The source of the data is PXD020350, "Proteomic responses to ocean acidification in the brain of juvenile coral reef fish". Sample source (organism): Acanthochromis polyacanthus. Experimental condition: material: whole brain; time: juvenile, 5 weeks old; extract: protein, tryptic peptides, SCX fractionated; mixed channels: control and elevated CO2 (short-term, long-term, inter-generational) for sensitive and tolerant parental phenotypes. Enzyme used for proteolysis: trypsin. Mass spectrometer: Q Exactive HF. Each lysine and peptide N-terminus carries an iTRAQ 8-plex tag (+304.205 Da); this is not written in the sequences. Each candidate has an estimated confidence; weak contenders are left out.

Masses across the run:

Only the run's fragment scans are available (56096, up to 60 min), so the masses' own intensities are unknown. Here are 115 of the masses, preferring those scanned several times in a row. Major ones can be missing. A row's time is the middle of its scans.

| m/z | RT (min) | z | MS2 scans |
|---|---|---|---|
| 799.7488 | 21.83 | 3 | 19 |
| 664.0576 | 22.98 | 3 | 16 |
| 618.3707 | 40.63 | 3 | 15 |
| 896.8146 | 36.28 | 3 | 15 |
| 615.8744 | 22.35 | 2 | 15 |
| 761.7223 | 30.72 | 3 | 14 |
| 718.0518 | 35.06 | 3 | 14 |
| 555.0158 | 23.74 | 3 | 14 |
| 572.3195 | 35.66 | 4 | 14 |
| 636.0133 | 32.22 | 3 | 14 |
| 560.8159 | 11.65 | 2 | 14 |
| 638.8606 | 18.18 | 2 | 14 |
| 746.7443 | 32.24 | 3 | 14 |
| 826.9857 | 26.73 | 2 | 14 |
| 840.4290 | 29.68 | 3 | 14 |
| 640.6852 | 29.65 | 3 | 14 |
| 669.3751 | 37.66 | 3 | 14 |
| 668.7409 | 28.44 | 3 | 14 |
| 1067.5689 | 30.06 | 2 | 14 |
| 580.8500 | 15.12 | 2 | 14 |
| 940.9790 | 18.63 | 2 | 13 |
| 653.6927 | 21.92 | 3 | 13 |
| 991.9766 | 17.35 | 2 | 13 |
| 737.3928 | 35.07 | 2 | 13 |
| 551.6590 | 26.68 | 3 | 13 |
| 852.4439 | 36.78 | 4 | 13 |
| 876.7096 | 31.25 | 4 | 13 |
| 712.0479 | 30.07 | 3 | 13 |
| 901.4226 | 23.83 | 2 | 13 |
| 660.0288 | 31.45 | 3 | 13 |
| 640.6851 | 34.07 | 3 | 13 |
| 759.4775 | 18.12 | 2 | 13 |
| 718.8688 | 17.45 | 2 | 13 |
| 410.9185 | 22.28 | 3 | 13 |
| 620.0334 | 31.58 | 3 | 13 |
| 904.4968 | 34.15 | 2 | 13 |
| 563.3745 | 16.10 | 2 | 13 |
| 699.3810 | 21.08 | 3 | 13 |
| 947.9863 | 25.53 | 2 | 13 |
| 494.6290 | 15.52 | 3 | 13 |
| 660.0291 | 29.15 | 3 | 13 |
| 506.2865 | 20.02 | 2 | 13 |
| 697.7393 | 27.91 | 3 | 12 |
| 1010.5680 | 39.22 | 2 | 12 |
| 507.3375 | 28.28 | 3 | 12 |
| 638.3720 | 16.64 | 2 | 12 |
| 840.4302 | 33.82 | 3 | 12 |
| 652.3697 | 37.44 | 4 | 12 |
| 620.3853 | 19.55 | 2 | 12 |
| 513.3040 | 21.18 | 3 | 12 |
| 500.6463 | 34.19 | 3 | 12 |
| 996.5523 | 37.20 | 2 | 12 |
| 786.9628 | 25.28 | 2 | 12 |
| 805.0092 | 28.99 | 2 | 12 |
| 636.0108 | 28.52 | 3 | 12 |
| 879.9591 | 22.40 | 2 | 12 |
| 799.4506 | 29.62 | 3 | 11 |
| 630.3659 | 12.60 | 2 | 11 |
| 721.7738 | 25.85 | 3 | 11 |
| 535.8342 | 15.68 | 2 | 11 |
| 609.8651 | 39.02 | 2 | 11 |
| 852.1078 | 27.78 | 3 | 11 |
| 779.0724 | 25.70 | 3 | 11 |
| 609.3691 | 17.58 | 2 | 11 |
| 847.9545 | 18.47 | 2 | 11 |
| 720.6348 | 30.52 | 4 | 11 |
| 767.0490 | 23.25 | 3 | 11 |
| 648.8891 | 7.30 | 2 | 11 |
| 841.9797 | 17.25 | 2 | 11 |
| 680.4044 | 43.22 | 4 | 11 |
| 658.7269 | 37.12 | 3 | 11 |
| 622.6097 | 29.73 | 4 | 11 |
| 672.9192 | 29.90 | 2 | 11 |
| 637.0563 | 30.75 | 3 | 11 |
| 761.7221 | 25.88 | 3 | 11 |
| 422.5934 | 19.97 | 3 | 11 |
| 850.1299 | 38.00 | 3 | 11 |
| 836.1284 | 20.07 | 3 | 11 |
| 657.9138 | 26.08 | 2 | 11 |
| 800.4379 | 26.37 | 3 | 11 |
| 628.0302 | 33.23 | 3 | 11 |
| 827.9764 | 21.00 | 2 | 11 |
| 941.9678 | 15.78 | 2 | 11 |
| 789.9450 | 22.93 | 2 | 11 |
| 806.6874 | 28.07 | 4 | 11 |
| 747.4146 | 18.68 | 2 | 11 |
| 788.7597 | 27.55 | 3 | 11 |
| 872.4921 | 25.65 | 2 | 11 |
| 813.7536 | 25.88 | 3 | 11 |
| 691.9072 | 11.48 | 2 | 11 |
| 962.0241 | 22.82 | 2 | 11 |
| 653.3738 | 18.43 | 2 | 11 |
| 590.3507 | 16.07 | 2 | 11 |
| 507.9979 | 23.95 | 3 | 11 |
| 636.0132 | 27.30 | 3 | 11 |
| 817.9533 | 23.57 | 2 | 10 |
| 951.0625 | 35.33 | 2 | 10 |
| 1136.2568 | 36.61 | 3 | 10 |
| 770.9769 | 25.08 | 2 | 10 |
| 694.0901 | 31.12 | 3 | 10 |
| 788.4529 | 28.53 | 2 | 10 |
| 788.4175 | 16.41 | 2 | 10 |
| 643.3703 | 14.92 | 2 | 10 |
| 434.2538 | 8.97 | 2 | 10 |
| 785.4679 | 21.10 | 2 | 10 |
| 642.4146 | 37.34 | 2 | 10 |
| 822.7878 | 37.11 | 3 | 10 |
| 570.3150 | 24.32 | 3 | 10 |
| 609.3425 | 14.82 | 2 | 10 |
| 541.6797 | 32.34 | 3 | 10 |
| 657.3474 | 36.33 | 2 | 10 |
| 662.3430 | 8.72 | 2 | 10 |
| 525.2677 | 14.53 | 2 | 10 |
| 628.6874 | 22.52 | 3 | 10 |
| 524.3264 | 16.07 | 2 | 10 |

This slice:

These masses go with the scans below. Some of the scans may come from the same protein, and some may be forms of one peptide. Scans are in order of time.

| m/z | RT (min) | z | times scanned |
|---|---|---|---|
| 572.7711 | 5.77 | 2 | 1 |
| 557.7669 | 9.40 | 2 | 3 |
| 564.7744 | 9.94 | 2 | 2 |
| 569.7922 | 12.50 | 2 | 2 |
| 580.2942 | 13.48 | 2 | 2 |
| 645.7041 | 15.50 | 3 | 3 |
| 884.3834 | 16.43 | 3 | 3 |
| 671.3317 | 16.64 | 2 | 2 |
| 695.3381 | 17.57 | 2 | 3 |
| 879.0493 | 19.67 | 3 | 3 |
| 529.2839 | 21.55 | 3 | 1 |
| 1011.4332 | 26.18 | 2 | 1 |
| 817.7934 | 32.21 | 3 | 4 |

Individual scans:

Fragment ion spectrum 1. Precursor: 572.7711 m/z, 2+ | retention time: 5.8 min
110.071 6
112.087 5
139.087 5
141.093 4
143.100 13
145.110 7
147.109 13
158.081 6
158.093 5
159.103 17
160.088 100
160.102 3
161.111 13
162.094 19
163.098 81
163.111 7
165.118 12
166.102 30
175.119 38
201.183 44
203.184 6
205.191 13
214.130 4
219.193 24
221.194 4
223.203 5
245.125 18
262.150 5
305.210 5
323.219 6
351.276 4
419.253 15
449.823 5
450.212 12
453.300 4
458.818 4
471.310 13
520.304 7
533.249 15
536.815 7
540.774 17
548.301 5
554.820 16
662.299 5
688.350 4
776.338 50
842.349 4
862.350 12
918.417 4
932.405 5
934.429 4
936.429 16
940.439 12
Interpretation: NEM[+15.9949]GMSR
Probability: 90%
Protein: Heterogeneous nuclear ribonucleoprotein M (A0A3Q1FUW1)
Peak labels: 175.119 [y1+]; 245.125 [y2-NH3+]; 540.774 [p-CH4SO++]; 419.253 [b1+]; 533.249 [y5-CH4SO+]; 450.212 [y4+]; 520.304 [a2+]; 158.093 [y1-NH3+]; 548.301 [b2+]; 305.210 [intact tag]; 112.087 [Imm-R-NH3]; 262.150 [y2+]

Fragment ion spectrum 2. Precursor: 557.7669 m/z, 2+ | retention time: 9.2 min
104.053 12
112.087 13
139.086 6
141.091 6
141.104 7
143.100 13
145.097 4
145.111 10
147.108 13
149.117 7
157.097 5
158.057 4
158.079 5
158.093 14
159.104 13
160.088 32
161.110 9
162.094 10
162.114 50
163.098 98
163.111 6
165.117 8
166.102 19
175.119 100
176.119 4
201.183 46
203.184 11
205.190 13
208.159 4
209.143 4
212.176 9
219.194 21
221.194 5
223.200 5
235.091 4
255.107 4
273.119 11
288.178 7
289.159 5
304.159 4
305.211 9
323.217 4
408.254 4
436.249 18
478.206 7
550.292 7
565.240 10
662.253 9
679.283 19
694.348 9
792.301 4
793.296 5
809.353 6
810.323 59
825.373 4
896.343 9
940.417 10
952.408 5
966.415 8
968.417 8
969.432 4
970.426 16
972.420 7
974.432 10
Interpretation: MNSGMDR
Probability: 99%
Protein: Heterogeneous nuclear ribonucleoprotein M (A0A3Q1FUW1)
Peak labels: 175.119 [y1+]; 679.283 [y6+]; 436.249 [b1+]; 158.093 [y1-NH3+]; 112.087 [Imm-R-NH3]; 104.053 [Imm-M]; 273.119 [y2-NH3+]; 565.240 [y5+]; 940.417 [b6+]; 694.348 [b4+]; 305.211 [intact tag]; 662.253 [y6-NH3+]; 478.206 [y4+]; 550.292 [b2+]; 408.254 [a1+]

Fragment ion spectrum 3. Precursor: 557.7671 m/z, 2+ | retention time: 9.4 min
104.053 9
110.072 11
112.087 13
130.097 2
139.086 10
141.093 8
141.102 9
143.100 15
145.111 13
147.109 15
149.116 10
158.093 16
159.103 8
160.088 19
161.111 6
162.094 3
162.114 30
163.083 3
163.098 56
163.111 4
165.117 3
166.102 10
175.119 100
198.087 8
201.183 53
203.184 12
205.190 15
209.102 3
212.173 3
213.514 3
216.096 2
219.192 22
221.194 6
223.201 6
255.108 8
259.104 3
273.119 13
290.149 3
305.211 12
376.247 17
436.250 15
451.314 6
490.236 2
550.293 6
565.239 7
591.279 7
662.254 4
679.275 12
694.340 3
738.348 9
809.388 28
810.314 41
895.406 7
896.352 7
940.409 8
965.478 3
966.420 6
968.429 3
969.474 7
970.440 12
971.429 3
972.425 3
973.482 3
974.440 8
Same precursor as scan 2 and at about the same time. The peaks in common include that scan's b1+, b2+, b4+, b6+, y1+, y5+ and y6+.
Interpretation: MNSGMDR
Probability: 98%
Protein: Heterogeneous nuclear ribonucleoprotein M (A0A3Q1FUW1)
Peak labels: 175.119 [y1+]; 158.093 [y1-NH3+]; 436.250 [b1+]; 112.087 [Imm-R-NH3]; 273.119 [y2-NH3+]; 679.275 [y6+]; 305.211 [intact tag]; 104.053 [Imm-M]; 940.409 [b6+]; 565.239 [y5+]; 550.293 [b2+]; 662.254 [y6-NH3+]; 694.340 [b4+]; 259.104 [internal NSG]; 290.149 [y2+]

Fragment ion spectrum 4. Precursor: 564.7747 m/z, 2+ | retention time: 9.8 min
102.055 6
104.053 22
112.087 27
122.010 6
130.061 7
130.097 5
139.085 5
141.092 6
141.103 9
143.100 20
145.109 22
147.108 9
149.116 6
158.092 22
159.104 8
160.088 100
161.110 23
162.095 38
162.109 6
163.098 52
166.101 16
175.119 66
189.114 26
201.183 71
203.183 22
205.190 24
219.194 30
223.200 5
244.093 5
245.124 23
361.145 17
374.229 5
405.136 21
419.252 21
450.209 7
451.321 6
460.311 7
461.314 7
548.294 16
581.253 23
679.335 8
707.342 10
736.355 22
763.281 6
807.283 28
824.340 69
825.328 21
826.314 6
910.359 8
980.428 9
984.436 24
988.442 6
Relative to scan 1, the neutral mass is about 15.99 Da lighter. The peaks in common include that scan's b1+, b2+, y1+ and y4+.
Interpretation: NEMGMSR
Probability: 98%
Protein: Heterogeneous nuclear ribonucleoprotein M (A0A3Q1FUW1)
Peak labels: 175.119 [y1+]; 112.087 [Imm-R-NH3]; 245.124 [y2-NH3+]; 581.253 [y5+]; 736.355 [b4+]; 104.053 [Imm-M]; 158.092 [y1-NH3+]; 419.252 [b1+]; 548.294 [b2+]; 679.335 [b3+]; 450.209 [y4+]; 102.055 [Imm-E]

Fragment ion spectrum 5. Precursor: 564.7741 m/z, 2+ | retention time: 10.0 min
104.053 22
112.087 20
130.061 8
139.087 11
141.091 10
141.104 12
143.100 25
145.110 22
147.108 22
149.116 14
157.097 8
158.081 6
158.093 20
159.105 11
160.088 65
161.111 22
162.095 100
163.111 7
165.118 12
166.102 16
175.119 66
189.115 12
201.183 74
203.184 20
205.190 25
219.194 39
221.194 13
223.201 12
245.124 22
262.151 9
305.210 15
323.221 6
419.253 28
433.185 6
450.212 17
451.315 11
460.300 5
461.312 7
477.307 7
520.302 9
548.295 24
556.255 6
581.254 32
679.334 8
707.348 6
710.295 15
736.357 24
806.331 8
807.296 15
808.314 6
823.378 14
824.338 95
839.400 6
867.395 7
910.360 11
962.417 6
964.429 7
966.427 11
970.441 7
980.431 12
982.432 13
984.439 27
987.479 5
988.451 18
The same precursor as scan 4 and at about the same time. The peaks in common include scan 4's b1+, b2+, b3+, b4+, y1+, y4+ and y5+.
Interpretation: NEMGMSR
Probability: 99%
Protein: Heterogeneous nuclear ribonucleoprotein M (A0A3Q1FUW1)
Peak labels: 175.119 [y1+]; 581.254 [y5+]; 419.253 [b1+]; 548.295 [b2+]; 736.357 [b4+]; 245.124 [y2-NH3+]; 104.053 [Imm-M]; 112.087 [Imm-R-NH3]; 158.093 [y1-NH3+]; 450.212 [y4+]; 710.295 [y6+]; 305.210 [intact tag]; 520.302 [a2+]; 262.151 [y2+]; 679.334 [b3+]; 867.395 [b5+]; 839.400 [a5+]; 433.185 [y4-NH3+]; 556.255 [p-NH3++]

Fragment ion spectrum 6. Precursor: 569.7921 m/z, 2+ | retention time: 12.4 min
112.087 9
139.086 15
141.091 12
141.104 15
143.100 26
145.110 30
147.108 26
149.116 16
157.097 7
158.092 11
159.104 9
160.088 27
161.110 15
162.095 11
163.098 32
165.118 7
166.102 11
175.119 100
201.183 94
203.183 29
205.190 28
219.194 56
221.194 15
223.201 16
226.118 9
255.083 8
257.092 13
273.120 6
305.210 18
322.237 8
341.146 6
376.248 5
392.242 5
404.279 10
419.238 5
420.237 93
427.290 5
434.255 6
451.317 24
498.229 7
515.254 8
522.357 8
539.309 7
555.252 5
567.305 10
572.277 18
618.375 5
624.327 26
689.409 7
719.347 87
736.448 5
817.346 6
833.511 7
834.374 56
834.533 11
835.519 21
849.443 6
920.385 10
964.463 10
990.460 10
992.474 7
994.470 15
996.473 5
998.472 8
Interpretation: DFGPQDR
Probability: 99%
Protein: Heterogeneous nuclear ribonucleoprotein M (A0A3Q1FUW1)
Peak labels: 175.119 [y1+]; 420.237 [b1+]; 719.347 [y6+]; 624.327 [b3+]; 305.210 [intact tag]; 572.277 [y5+]; 158.092 [y1-NH3+]; 567.305 [b2+]; 964.463 [b6+]; 112.087 [Imm-R-NH3]; 515.254 [y4+]; 539.309 [a2+]; 498.229 [y4-NH3+]; 273.120 [y2-NH3+]; 341.146 [internal PQD]; 849.443 [b5+]; 392.242 [a1+]; 555.252 [y5-NH3+]

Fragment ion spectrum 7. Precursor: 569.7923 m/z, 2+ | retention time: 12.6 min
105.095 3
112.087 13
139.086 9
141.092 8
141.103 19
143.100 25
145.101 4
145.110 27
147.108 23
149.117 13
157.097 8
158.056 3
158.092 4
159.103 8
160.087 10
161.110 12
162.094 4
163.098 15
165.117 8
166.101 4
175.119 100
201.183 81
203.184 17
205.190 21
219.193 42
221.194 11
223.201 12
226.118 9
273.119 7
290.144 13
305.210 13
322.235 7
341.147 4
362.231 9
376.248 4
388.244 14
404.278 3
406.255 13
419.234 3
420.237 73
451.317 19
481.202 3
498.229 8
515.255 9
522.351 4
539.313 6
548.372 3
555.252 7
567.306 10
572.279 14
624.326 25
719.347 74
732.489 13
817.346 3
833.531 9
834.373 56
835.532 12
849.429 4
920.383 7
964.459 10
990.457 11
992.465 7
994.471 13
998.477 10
The same precursor as scan 6 and at about the same time. Shared peaks include that scan's b2+, b3+, b5+, b6+, y1+, y4+, y5+ and y6+.
Interpretation: DFGPQDR
Probability: 99%
Protein: Heterogeneous nuclear ribonucleoprotein M (A0A3Q1FUW1)
Peak labels: 175.119 [y1+]; 719.347 [y6+]; 420.237 [b1+]; 624.326 [b3+]; 572.279 [y5+]; 305.210 [intact tag]; 112.087 [Imm-R-NH3]; 290.144 [y2+]; 964.459 [b6+]; 567.306 [b2+]; 515.255 [y4+]; 498.229 [y4-NH3+]; 273.119 [y2-NH3+]; 555.252 [y5-NH3+]; 539.313 [a2+]; 158.092 [y1-NH3+]; 849.429 [b5+]

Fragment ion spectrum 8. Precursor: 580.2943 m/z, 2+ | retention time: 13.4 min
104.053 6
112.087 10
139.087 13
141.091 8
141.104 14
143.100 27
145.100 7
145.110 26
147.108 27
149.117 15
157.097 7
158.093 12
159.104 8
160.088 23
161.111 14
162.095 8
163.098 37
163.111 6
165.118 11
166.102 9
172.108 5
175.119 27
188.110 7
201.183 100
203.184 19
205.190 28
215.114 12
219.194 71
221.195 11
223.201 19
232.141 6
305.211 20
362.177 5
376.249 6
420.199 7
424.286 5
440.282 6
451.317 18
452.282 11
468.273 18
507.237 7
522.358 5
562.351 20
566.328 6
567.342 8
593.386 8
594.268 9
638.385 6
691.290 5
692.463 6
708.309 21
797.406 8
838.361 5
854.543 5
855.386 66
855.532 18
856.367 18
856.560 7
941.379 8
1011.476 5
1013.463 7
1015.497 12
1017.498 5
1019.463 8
Interpretation: FNSSGMGR
Probability: 90%
Protein: Heterogeneous nuclear ribonucleoprotein M (A0A3Q1FUW1)
Peak labels: 175.119 [y1+]; 708.309 [y7+]; 305.211 [intact tag]; 158.093 [y1-NH3+]; 215.114 [y2-NH3+]; 452.282 [b1+]; 112.087 [Imm-R-NH3]; 594.268 [y6+]; 797.406 [b5+]; 420.199 [y4+]; 507.237 [y5+]; 566.328 [b2+]; 104.053 [Imm-M]; 232.141 [y2+]; 424.286 [a1+]; 691.290 [y7-NH3+]

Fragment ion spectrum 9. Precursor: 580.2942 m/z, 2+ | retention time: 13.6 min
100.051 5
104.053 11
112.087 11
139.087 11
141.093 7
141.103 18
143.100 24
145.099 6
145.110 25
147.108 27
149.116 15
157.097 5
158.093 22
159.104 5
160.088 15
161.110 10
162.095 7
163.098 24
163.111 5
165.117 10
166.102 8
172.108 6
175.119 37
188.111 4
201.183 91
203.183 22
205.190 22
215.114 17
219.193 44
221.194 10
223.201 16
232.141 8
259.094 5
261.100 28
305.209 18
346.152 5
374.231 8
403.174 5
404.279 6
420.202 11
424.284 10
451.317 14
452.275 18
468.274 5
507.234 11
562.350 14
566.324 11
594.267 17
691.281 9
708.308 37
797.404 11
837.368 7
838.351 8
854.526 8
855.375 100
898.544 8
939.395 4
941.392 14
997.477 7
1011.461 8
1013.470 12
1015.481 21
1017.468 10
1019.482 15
The same precursor as scan 8 and at about the same time. The peaks in common include scan 8's b2+, b5+, y1+, y2+, y4+, y5+, y6+ and y7+.
Interpretation: FNSSGMGR
Probability: 99%
Protein: Heterogeneous nuclear ribonucleoprotein M (A0A3Q1FUW1)
Peak labels: 175.119 [y1+]; 708.308 [y7+]; 158.093 [y1-NH3+]; 215.114 [y2-NH3+]; 594.267 [y6+]; 104.053 [Imm-M]; 797.404 [b5+]; 420.202 [y4+]; 566.324 [b2+]; 112.087 [Imm-R-NH3]; 507.234 [y5+]; 424.284 [a1+]; 691.281 [y7-NH3+]; 232.141 [y2+]; 403.174 [y4-NH3+]; 346.152 [y3-NH3+]

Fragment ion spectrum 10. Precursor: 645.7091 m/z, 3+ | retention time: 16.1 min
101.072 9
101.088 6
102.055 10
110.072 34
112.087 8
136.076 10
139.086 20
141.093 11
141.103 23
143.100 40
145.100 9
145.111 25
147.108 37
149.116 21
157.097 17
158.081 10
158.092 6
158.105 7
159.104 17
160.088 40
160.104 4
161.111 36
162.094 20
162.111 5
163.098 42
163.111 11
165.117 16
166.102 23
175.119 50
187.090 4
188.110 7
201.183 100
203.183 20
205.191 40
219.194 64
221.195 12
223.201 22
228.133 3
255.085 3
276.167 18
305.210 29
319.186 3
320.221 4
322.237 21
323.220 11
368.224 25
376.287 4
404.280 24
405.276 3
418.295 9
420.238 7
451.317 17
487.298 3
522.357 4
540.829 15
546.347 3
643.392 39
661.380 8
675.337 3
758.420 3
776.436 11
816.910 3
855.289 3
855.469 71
Interpretation: VKEDPDGVIAQR
Probability: 99%
Protein: Heterogeneous nuclear ribonucleoprotein M (A0A3Q1FUW1)
Peak labels: 855.469 [y8+]; 175.119 [y1+]; 643.392 [y6+]; 404.280 [b1+]; 540.829 [b4++]; 102.055 [Imm-E]; 101.072 [Imm-Q]; 112.087 [Imm-R-NH3]; 158.092 [y1-NH3+]; 376.287 [a1+]; 758.420 [y7+]; 487.298 [y4+]

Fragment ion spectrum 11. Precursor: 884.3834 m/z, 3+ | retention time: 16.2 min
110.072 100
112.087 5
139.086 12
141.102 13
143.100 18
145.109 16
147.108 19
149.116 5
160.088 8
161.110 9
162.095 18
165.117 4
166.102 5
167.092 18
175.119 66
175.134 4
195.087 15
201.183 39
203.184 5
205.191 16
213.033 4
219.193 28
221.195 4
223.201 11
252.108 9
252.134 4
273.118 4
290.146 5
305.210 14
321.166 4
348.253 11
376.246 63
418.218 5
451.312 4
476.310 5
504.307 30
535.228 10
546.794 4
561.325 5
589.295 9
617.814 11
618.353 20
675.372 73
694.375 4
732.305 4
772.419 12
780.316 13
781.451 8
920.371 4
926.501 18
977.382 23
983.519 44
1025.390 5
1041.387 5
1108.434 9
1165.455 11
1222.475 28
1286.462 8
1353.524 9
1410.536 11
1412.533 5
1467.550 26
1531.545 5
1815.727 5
Interpretation: AQGGGPPGGHGGMGGM[+15.9949]GGMGGMGGMDR
Probability: 50%
Could also be: AQGGGPPGGHGGMGGMGGM[+15.9949]GGMGGMDR (45%)
The doubt is over which residue is modified.
Protein: Heterogeneous nuclear ribonucleoprotein M (A0A3Q1FUW1)
Peak labels (first sequence): 110.072 [Imm-H]; 675.372 [b5+]; 175.119 [y1+]; 376.246 [b1+]; 983.519 [b9+]; 504.307 [b2+]; 1222.475 [y14-CH4SO+]; 1467.550 [y17-CH4SO+]; 618.353 [b4+]; 926.501 [b8+]; 167.092 [internal GH-CO]; 195.087 [internal GH]; 305.210 [intact tag]; 780.316 [y8+]; 772.419 [b6+]; 1410.536 [y16-CH4SO+]; 617.814 [b12++]; 348.253 [a1+]; 1165.455 [y13-CH4SO+]; 535.228 [y5+]; 252.108 [internal GGH]; 589.295 [b11++]; 1108.434 [y12-CH4SO+]; 1286.462 [y14+]; 1025.390 [y11+]; 561.325 [b3+]; 112.087 [Imm-R-NH3]; 290.146 [y2+]; 476.310 [a2+]; 1531.545 [y17+]; 273.118 [y2-NH3+]; 252.134 [internal GPP]

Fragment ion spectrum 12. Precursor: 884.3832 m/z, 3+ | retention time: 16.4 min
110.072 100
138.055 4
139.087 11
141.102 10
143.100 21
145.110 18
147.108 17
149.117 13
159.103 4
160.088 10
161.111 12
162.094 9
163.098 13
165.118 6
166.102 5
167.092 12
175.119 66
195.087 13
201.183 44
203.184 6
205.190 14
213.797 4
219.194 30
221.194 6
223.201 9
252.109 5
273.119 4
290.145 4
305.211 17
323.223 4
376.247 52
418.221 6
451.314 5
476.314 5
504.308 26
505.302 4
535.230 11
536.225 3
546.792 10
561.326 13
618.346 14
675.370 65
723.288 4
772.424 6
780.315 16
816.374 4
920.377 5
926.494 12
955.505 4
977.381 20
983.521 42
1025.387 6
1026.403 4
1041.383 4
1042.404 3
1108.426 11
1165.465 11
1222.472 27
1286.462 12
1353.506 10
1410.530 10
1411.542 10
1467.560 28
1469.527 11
Interpretation: AQGGGPPGGHGGMGGM[+15.9949]GGMGGMGGMDR
Probability: 80%
Could also be: AQGGGPPGGHGGMGGMGGM[+15.9949]GGMGGMDR (15%)
The doubt is over which residue is modified.
Protein: Heterogeneous nuclear ribonucleoprotein M (A0A3Q1FUW1)
Peak labels (first sequence): 110.072 [Imm-H]; 175.119 [y1+]; 675.370 [b5+]; 376.247 [b1+]; 983.521 [b9+]; 1467.560 [y17-CH4SO+]; 1222.472 [y14-CH4SO+]; 504.308 [b2+]; 305.211 [intact tag]; 780.315 [y8+]; 618.346 [b4+]; 195.087 [internal GH]; 561.326 [b3+]; 926.494 [b8+]; 1286.462 [y14+]; 167.092 [internal GH-CO]; 1108.426 [y12-CH4SO+]; 535.230 [y5+]; 1353.506 [y15-CH4SO+]; 1411.542 [y16-CH4SO+ M+1]; 1410.530 [y16-CH4SO+]; 1025.387 [y11+]; 772.424 [b6+]; 476.314 [a2+]; 252.109 [internal GGH]; 723.288 [y7+]; 290.145 [y2+]; 273.119 [y2-NH3+]

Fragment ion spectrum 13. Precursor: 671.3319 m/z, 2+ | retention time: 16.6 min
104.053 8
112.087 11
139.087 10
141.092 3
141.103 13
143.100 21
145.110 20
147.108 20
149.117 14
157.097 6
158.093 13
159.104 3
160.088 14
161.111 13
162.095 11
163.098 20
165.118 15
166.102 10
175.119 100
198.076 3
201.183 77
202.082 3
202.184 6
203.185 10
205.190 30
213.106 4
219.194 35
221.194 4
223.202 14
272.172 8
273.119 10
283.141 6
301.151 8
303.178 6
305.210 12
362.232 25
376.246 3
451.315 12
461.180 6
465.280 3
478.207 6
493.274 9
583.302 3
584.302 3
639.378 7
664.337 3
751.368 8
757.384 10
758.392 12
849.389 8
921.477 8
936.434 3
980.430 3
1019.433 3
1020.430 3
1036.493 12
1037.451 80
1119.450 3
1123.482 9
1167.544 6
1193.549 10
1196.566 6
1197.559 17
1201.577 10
Interpretation: GMGNSLGMDR
Probability: 99%
Protein: Heterogeneous nuclear ribonucleoprotein M (A0A3Q1FUW1)
Peak labels: 175.119 [y1+]; 362.232 [b1+]; 158.093 [y1-NH3+]; 305.210 [intact tag]; 112.087 [Imm-R-NH3]; 273.119 [y2-NH3+]; 493.274 [b2+]; 751.368 [b5+]; 849.389 [y8+]; 921.477 [b7+]; 104.053 [Imm-M]; 461.180 [y4-NH3+]; 1167.544 [b9+]; 478.207 [y4+]; 465.280 [a2+]; 664.337 [b4+]; 980.430 [y9+]

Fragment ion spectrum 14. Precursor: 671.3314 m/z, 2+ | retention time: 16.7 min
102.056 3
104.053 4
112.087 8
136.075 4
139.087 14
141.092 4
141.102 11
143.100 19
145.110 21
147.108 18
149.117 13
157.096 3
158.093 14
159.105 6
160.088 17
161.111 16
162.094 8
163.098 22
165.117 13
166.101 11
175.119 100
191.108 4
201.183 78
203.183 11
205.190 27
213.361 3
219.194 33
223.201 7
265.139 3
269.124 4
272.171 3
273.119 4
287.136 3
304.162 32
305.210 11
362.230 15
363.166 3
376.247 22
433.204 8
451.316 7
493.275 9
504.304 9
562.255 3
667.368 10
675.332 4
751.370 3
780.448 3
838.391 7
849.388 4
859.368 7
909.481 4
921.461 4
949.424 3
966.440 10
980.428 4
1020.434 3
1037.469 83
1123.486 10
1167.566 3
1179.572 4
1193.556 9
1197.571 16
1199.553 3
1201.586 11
Same precursor as scan 13 and at about the same time. The peaks in common include scan 13's b1+, b2+, b5+, y1+, y8+ and y9+.
Interpretation: GMGNSLGMDR
Probability: 99%
Protein: Heterogeneous nuclear ribonucleoprotein M (A0A3Q1FUW1)
Peak labels: 175.119 [y1+]; 362.230 [b1+]; 158.093 [y1-NH3+]; 305.210 [intact tag]; 493.275 [b2+]; 112.087 [Imm-R-NH3]; 104.053 [Imm-M]; 849.388 [y8+]; 273.119 [y2-NH3+]; 980.428 [y9+]; 751.370 [b5+]
Probably mixed in: AQYIEEER (2+, m/z 671.36): 304.162 [y2+]; 433.204 [y3+]; 504.304 [b2+]; 667.368 [b3+]; 675.332 [y5+]; 838.391 [y6+]

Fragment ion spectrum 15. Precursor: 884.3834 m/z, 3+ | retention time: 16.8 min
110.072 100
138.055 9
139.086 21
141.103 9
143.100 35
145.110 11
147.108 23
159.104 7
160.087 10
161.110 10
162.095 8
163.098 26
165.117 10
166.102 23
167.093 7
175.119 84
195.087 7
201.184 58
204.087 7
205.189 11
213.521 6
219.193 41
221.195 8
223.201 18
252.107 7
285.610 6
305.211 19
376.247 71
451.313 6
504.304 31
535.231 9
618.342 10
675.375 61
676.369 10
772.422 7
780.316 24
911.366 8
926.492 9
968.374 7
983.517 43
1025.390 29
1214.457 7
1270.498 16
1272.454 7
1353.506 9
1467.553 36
Interpretation: AQGGGPPGGHGGM[+15.9949]GGMGGMGGMGGMDR
Probability: 55%
Could also be: AQGGGPPGGHGGMGGM[+15.9949]GGMGGMGGMDR (40%)
The doubt is over which residue is modified.
Protein: Heterogeneous nuclear ribonucleoprotein M (A0A3Q1FUW1)
Peak labels (first sequence): 110.072 [Imm-H]; 175.119 [y1+]; 376.247 [b1+]; 675.375 [b5+]; 983.517 [b9+]; 1467.553 [y17-CH4SO+]; 504.304 [b2+]; 1025.390 [y11+]; 780.316 [y8+]; 305.211 [intact tag]; 1270.498 [y14+]; 618.342 [b4+]; 926.492 [b8+]; 535.231 [y5+]; 1353.506 [y15-CH4SO+]; 911.366 [y9+]; 968.374 [y10+]; 195.087 [internal GH]; 772.422 [b6+]; 167.093 [internal GH-CO]; 252.107 [internal GGH]

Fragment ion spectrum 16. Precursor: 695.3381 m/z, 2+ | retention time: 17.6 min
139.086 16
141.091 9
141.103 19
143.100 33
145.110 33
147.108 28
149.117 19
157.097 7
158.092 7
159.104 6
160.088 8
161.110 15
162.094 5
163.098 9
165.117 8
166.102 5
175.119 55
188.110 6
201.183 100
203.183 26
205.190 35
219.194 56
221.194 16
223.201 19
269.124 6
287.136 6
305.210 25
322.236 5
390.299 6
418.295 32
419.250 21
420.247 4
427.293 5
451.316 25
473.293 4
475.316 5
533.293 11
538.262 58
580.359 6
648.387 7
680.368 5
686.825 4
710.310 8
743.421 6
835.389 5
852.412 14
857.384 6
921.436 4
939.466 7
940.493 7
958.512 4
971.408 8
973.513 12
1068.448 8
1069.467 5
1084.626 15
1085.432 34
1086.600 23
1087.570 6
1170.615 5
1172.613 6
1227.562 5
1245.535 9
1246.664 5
Interpretation: NNFGDSFER
Probability: 99%
Protein: Heterogeneous nuclear ribonucleoprotein M (A0A3Q1FUW1)
Peak labels: 538.262 [y4+]; 175.119 [y1+]; 419.250 [b1+]; 852.412 [b5+]; 533.293 [b2+]; 710.310 [y6+]; 971.408 [y8+]; 158.092 [y1-NH3+]; 857.384 [y7+]; 287.136 [y2-NH3+]; 835.389 [b5-NH3+]; 680.368 [b3+]; 686.825 [p-NH3++]; 921.436 [b6-H2O+]

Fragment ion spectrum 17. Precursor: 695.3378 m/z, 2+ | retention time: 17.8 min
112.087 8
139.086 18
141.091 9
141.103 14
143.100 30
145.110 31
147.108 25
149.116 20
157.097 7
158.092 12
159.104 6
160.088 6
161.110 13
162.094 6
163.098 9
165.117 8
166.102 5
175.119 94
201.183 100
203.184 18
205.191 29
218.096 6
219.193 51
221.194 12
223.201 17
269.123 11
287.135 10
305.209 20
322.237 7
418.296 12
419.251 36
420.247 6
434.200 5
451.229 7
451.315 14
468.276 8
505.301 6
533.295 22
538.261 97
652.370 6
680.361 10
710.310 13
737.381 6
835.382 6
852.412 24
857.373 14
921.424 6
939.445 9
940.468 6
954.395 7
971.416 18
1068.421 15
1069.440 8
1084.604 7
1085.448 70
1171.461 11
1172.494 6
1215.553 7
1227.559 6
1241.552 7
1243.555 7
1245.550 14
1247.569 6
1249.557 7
Same precursor as scan 16 and at about the same time. Recurring here: scan 16's b2+, b3+, b5+, y1+, y4+, y6+, y7+ and y8+.
Interpretation: NNFGDSFER
Probability: 99%
Protein: Heterogeneous nuclear ribonucleoprotein M (A0A3Q1FUW1)
Peak labels: 538.261 [y4+]; 175.119 [y1+]; 419.251 [b1+]; 852.412 [b5+]; 533.295 [b2+]; 305.209 [intact tag]; 971.416 [y8+]; 857.373 [y7+]; 710.310 [y6+]; 158.092 [y1-NH3+]; 287.135 [y2-NH3+]; 680.361 [b3+]; 939.445 [b6+]; 112.087 [Imm-R-NH3]; 451.229 [y3+]; 954.395 [y8-NH3+]; 1215.553 [b8+]; 835.382 [b5-NH3+]; 652.370 [a3+]; 505.301 [a2+]; 737.381 [b4+]; 921.424 [b6-H2O+]; 434.200 [y3-NH3+]

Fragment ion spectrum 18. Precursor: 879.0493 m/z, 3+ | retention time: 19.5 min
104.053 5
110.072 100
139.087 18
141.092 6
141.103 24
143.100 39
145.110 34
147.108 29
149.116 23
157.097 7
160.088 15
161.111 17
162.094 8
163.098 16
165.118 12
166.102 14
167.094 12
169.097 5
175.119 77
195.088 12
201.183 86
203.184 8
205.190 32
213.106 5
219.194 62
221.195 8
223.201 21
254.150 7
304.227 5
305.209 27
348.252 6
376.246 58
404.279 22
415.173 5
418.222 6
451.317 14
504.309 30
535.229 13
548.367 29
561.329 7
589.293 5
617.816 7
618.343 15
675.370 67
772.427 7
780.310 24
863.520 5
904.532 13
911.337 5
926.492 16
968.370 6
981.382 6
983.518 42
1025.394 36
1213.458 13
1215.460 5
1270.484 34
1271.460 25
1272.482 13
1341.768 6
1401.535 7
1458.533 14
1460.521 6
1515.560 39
Interpretation: AQGGGPPGGHGGMGGMGGMGGMGGMDR
Probability: 99%
Protein: Heterogeneous nuclear ribonucleoprotein M (A0A3Q1FUW1)
Peak labels: 110.072 [Imm-H]; 175.119 [y1+]; 675.370 [b5+]; 376.246 [b1+]; 983.518 [b9+]; 1515.560 [y17+]; 1025.394 [y11+]; 1270.484 [y14+]; 504.309 [b2+]; 780.310 [y8+]; 926.492 [b8+]; 618.343 [b4+]; 1458.533 [y16+]; 1213.458 [y13+]; 535.229 [y5+]; 167.094 [internal GH-CO]; 195.088 [internal GH]; 772.427 [b6+]; 561.329 [b3+]; 1401.535 [y15+]; 617.816 [b12++]; 348.252 [a1+]; 968.370 [y10+]; 911.337 [y9+]; 104.053 [Imm-M]; 589.293 [b11++]

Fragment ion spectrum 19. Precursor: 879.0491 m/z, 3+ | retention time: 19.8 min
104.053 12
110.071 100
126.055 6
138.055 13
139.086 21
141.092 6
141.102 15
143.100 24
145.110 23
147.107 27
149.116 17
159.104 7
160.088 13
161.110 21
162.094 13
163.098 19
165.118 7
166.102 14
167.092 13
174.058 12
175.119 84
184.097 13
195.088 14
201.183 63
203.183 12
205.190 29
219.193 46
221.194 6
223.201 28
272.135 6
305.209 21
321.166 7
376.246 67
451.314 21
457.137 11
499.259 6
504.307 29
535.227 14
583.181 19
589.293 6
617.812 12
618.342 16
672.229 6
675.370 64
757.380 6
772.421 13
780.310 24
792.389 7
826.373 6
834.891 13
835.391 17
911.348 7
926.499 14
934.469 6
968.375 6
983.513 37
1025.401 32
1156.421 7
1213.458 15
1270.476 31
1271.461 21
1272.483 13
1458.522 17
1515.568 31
The same precursor as scan 18 and at about the same time. Recurring here: that scan's y8+, y9+, y10+, y11+, y13+, y14+, y16+ and y17+.
Interpretation: AQGGGPPGGHGGMGGMGGMGGMGGMDR
Probability: 99%
Protein: Heterogeneous nuclear ribonucleoprotein M (A0A3Q1FUW1)
Peak labels: 110.071 [Imm-H]; 175.119 [y1+]; 376.246 [b1+]; 675.370 [b5+]; 983.513 [b9+]; 1025.401 [y11+]; 1515.568 [y17+]; 1270.476 [y14+]; 504.307 [b2+]; 780.310 [y8+]; 305.209 [intact tag]; 1458.522 [y16+]; 618.342 [b4+]; 1213.458 [y13+]; 195.088 [internal GH]; 926.499 [b8+]; 535.227 [y5+]; 167.092 [internal GH-CO]; 772.421 [b6+]; 104.053 [Imm-M]; 617.812 [b12++]; 911.348 [y9+]; 1156.421 [y12+]; 272.135 [y2-H2O+]; 968.375 [y10+]; 589.293 [b11++]

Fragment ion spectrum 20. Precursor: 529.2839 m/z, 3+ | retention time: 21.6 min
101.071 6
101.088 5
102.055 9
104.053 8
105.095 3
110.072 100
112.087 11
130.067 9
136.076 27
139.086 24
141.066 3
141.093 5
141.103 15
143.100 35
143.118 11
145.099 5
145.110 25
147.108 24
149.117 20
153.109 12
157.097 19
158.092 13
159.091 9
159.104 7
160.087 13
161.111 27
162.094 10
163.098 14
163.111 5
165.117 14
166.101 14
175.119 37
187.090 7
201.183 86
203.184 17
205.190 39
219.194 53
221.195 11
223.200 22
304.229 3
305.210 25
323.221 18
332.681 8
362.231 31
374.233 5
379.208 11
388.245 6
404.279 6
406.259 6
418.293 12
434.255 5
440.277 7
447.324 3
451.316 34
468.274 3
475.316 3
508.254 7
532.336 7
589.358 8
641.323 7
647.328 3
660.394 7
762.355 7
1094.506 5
Interpretation: GIGGAFDREFGR
Probability: 90%
Protein: Heterogeneous nuclear ribonucleoprotein M (A0A3Q1FUW1)
Peak labels: 175.119 [y1+]; 362.231 [b1+]; 305.210 [intact tag]; 158.092 [y1-NH3+]; 379.208 [y3+]; 112.087 [Imm-R-NH3]; 102.055 [Imm-E]; 332.681 [y5++]; 589.358 [b4+]; 508.254 [y4+]; 532.336 [b3+]; 660.394 [b5+]; 762.355 [y6-NH3+]; 1094.506 [y10-NH3+]; 475.316 [b2+]; 647.328 [y5-NH3+]; 447.324 [a2+]

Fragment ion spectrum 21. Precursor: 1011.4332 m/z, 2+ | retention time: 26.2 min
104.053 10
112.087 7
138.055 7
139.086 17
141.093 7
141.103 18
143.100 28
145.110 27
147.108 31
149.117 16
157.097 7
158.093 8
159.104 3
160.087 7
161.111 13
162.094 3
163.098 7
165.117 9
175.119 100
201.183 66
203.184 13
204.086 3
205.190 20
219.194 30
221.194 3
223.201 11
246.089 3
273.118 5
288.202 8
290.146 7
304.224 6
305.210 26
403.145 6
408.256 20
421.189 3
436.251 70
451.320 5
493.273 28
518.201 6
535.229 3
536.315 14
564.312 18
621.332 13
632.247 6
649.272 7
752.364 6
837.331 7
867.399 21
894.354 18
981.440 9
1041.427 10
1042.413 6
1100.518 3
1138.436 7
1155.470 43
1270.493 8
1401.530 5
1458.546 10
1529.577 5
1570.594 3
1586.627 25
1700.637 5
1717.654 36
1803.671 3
Interpretation: MGAGMDNFGGMNNMDR
Probability: 99%
Protein: Heterogeneous nuclear ribonucleoprotein M (A0A3Q1FUW1)
Peak labels: 175.119 [y1+]; 436.251 [b1+]; 1155.470 [y10+]; 493.273 [b2+]; 305.210 [intact tag]; 1586.627 [y15+]; 867.399 [b6+]; 408.256 [a1+]; 564.312 [b3+]; 894.354 [y8+]; 536.315 [a3+]; 621.332 [b4+]; 1458.546 [y13+]; 1041.427 [y9+]; 104.053 [Imm-M]; 981.440 [b7+]; 158.093 [y1-NH3+]; 1270.493 [y11+]; 112.087 [Imm-R-NH3]; 1138.436 [y10-NH3+]; 649.272 [y5+]; 837.331 [y7+]; 290.146 [y2+]; 752.364 [b5+]; 632.247 [y5-NH3+]; 518.201 [y4-NH3+]; 1529.577 [y14+]; 273.118 [y2-NH3+]; 1401.530 [y12+]; 535.229 [y4+]; 421.189 [y3+]; 246.089 [internal MN]

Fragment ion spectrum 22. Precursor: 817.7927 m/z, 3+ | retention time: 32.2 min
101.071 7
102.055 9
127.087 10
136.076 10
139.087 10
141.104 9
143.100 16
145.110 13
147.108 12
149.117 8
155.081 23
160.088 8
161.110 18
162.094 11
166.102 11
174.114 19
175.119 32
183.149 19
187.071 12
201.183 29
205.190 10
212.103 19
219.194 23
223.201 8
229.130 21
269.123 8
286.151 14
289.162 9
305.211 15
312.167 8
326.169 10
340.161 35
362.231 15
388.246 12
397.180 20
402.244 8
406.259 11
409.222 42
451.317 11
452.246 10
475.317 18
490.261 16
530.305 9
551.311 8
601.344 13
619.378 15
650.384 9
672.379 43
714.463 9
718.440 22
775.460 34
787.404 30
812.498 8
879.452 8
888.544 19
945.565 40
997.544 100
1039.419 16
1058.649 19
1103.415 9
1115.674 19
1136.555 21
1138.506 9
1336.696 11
Interpretation: GLSGVGLGLGPGGQPIDAAQLNR
Probability: 99%
Protein: Heterogeneous nuclear ribonucleoprotein M (A0A3Q1FUW1)
Peak labels: 997.544 [y9+]; 672.379 [y6+]; 945.565 [b8+]; 340.161 [internal PGGQ]; 775.460 [b6+]; 175.119 [y1+]; 787.404 [y7+]; 155.081 [internal GP]; 718.440 [b5+]; 1115.674 [b10+]; 888.544 [b7+]; 1058.649 [b9+]; 212.103 [internal GPG]; 475.317 [b2+]; 362.231 [b1+]; 305.211 [intact tag]; 601.344 [y5+]; 187.071 [internal DA]; 1336.696 [y13+]; 127.087 [internal GP-CO]; 326.169 [internal PID]; 530.305 [y4+]; 289.162 [y2+]; 402.244 [y3+]; 269.123 [internal GPGG]; 101.071 [Imm-Q]

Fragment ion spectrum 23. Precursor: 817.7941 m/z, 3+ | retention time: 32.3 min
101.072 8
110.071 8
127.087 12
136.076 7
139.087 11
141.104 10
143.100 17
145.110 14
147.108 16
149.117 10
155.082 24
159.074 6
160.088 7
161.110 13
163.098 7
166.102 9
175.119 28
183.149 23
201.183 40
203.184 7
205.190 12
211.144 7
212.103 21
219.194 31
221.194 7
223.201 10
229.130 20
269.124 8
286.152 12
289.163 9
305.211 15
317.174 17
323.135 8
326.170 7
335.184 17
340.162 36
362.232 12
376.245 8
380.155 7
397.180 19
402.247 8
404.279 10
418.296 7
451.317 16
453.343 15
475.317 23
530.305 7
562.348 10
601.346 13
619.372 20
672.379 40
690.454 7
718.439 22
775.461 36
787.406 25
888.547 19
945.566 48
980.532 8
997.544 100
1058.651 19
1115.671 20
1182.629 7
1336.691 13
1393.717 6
Same precursor as scan 22 and at about the same time. Recurring here: that scan's y2+, y3+, y4+, y5+, y6+, y7+, y9+ and y13+.
Interpretation: GLSGVGLGLGPGGQPIDAAQLNR
Probability: 99%
Protein: Heterogeneous nuclear ribonucleoprotein M (A0A3Q1FUW1)
Peak labels: 997.544 [y9+]; 945.566 [b8+]; 672.379 [y6+]; 340.162 [internal PGGQ]; 775.461 [b6+]; 175.119 [y1+]; 787.406 [y7+]; 155.082 [internal GP]; 475.317 [b2+]; 183.149 [internal PI-CO]; 718.439 [b5+]; 212.103 [internal GPG]; 1115.671 [b10+]; 619.372 [b4+]; 1058.651 [b9+]; 888.547 [b7+]; 305.211 [intact tag]; 601.346 [y5+]; 1336.691 [y13+]; 362.232 [b1+]; 127.087 [internal GP-CO]; 562.348 [b3+]; 289.163 [y2+]; 101.072 [Imm-Q]; 269.124 [internal GPGG]; 402.247 [y3+]; 326.170 [internal PID]; 1182.629 [y11+]; 530.305 [y4+]; 211.144 [internal PI]; 1393.717 [y14+]

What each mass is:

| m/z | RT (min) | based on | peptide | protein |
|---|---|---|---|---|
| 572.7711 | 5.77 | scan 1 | NEM[+15.9949]GMSR | Heterogeneous nuclear ribonucleoprotein M (A0A3Q1FUW1) |
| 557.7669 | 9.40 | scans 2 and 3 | MNSGMDR | Heterogeneous nuclear ribonucleoprotein M (A0A3Q1FUW1) |
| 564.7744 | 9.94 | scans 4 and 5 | NEMGMSR | Heterogeneous nuclear ribonucleoprotein M (A0A3Q1FUW1) |
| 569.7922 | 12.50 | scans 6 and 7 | DFGPQDR | Heterogeneous nuclear ribonucleoprotein M (A0A3Q1FUW1) |
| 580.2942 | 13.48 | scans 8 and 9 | FNSSGMGR | Heterogeneous nuclear ribonucleoprotein M (A0A3Q1FUW1) |
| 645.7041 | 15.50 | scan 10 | VKEDPDGVIAQR | Heterogeneous nuclear ribonucleoprotein M (A0A3Q1FUW1) |
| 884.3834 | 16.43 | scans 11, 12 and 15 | AQGGGPPGGHGGMGGM[+15.9949]GGMGGMGGMDR (site uncertain) | Heterogeneous nuclear ribonucleoprotein M (A0A3Q1FUW1) |
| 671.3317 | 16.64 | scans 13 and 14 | GMGNSLGMDR | Heterogeneous nuclear ribonucleoprotein M (A0A3Q1FUW1) |
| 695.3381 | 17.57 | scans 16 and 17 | NNFGDSFER | Heterogeneous nuclear ribonucleoprotein M (A0A3Q1FUW1) |
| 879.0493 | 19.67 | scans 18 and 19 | AQGGGPPGGHGGMGGMGGMGGMGGMDR | Heterogeneous nuclear ribonucleoprotein M (A0A3Q1FUW1) |
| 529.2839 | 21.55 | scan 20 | GIGGAFDREFGR | Heterogeneous nuclear ribonucleoprotein M (A0A3Q1FUW1) |
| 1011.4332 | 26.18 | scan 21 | MGAGMDNFGGMNNMDR | Heterogeneous nuclear ribonucleoprotein M (A0A3Q1FUW1) |
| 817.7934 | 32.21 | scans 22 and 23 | GLSGVGLGLGPGGQPIDAAQLNR | Heterogeneous nuclear ribonucleoprotein M (A0A3Q1FUW1) |

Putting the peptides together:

- Scans 1, 2, 3, 4, 5, 6, 7, 8, 9, 10, 11, 12, 13, 14, 15, 16, 17, 18, 19, 20, 21, 22 and 23: 11 peptides of Heterogeneous nuclear ribonucleoprotein M (A0A3Q1FUW1). These scans cover residues 81-92, 97-123, 242-248, 255-277, 303-326 and 333-377 of its 630 residues.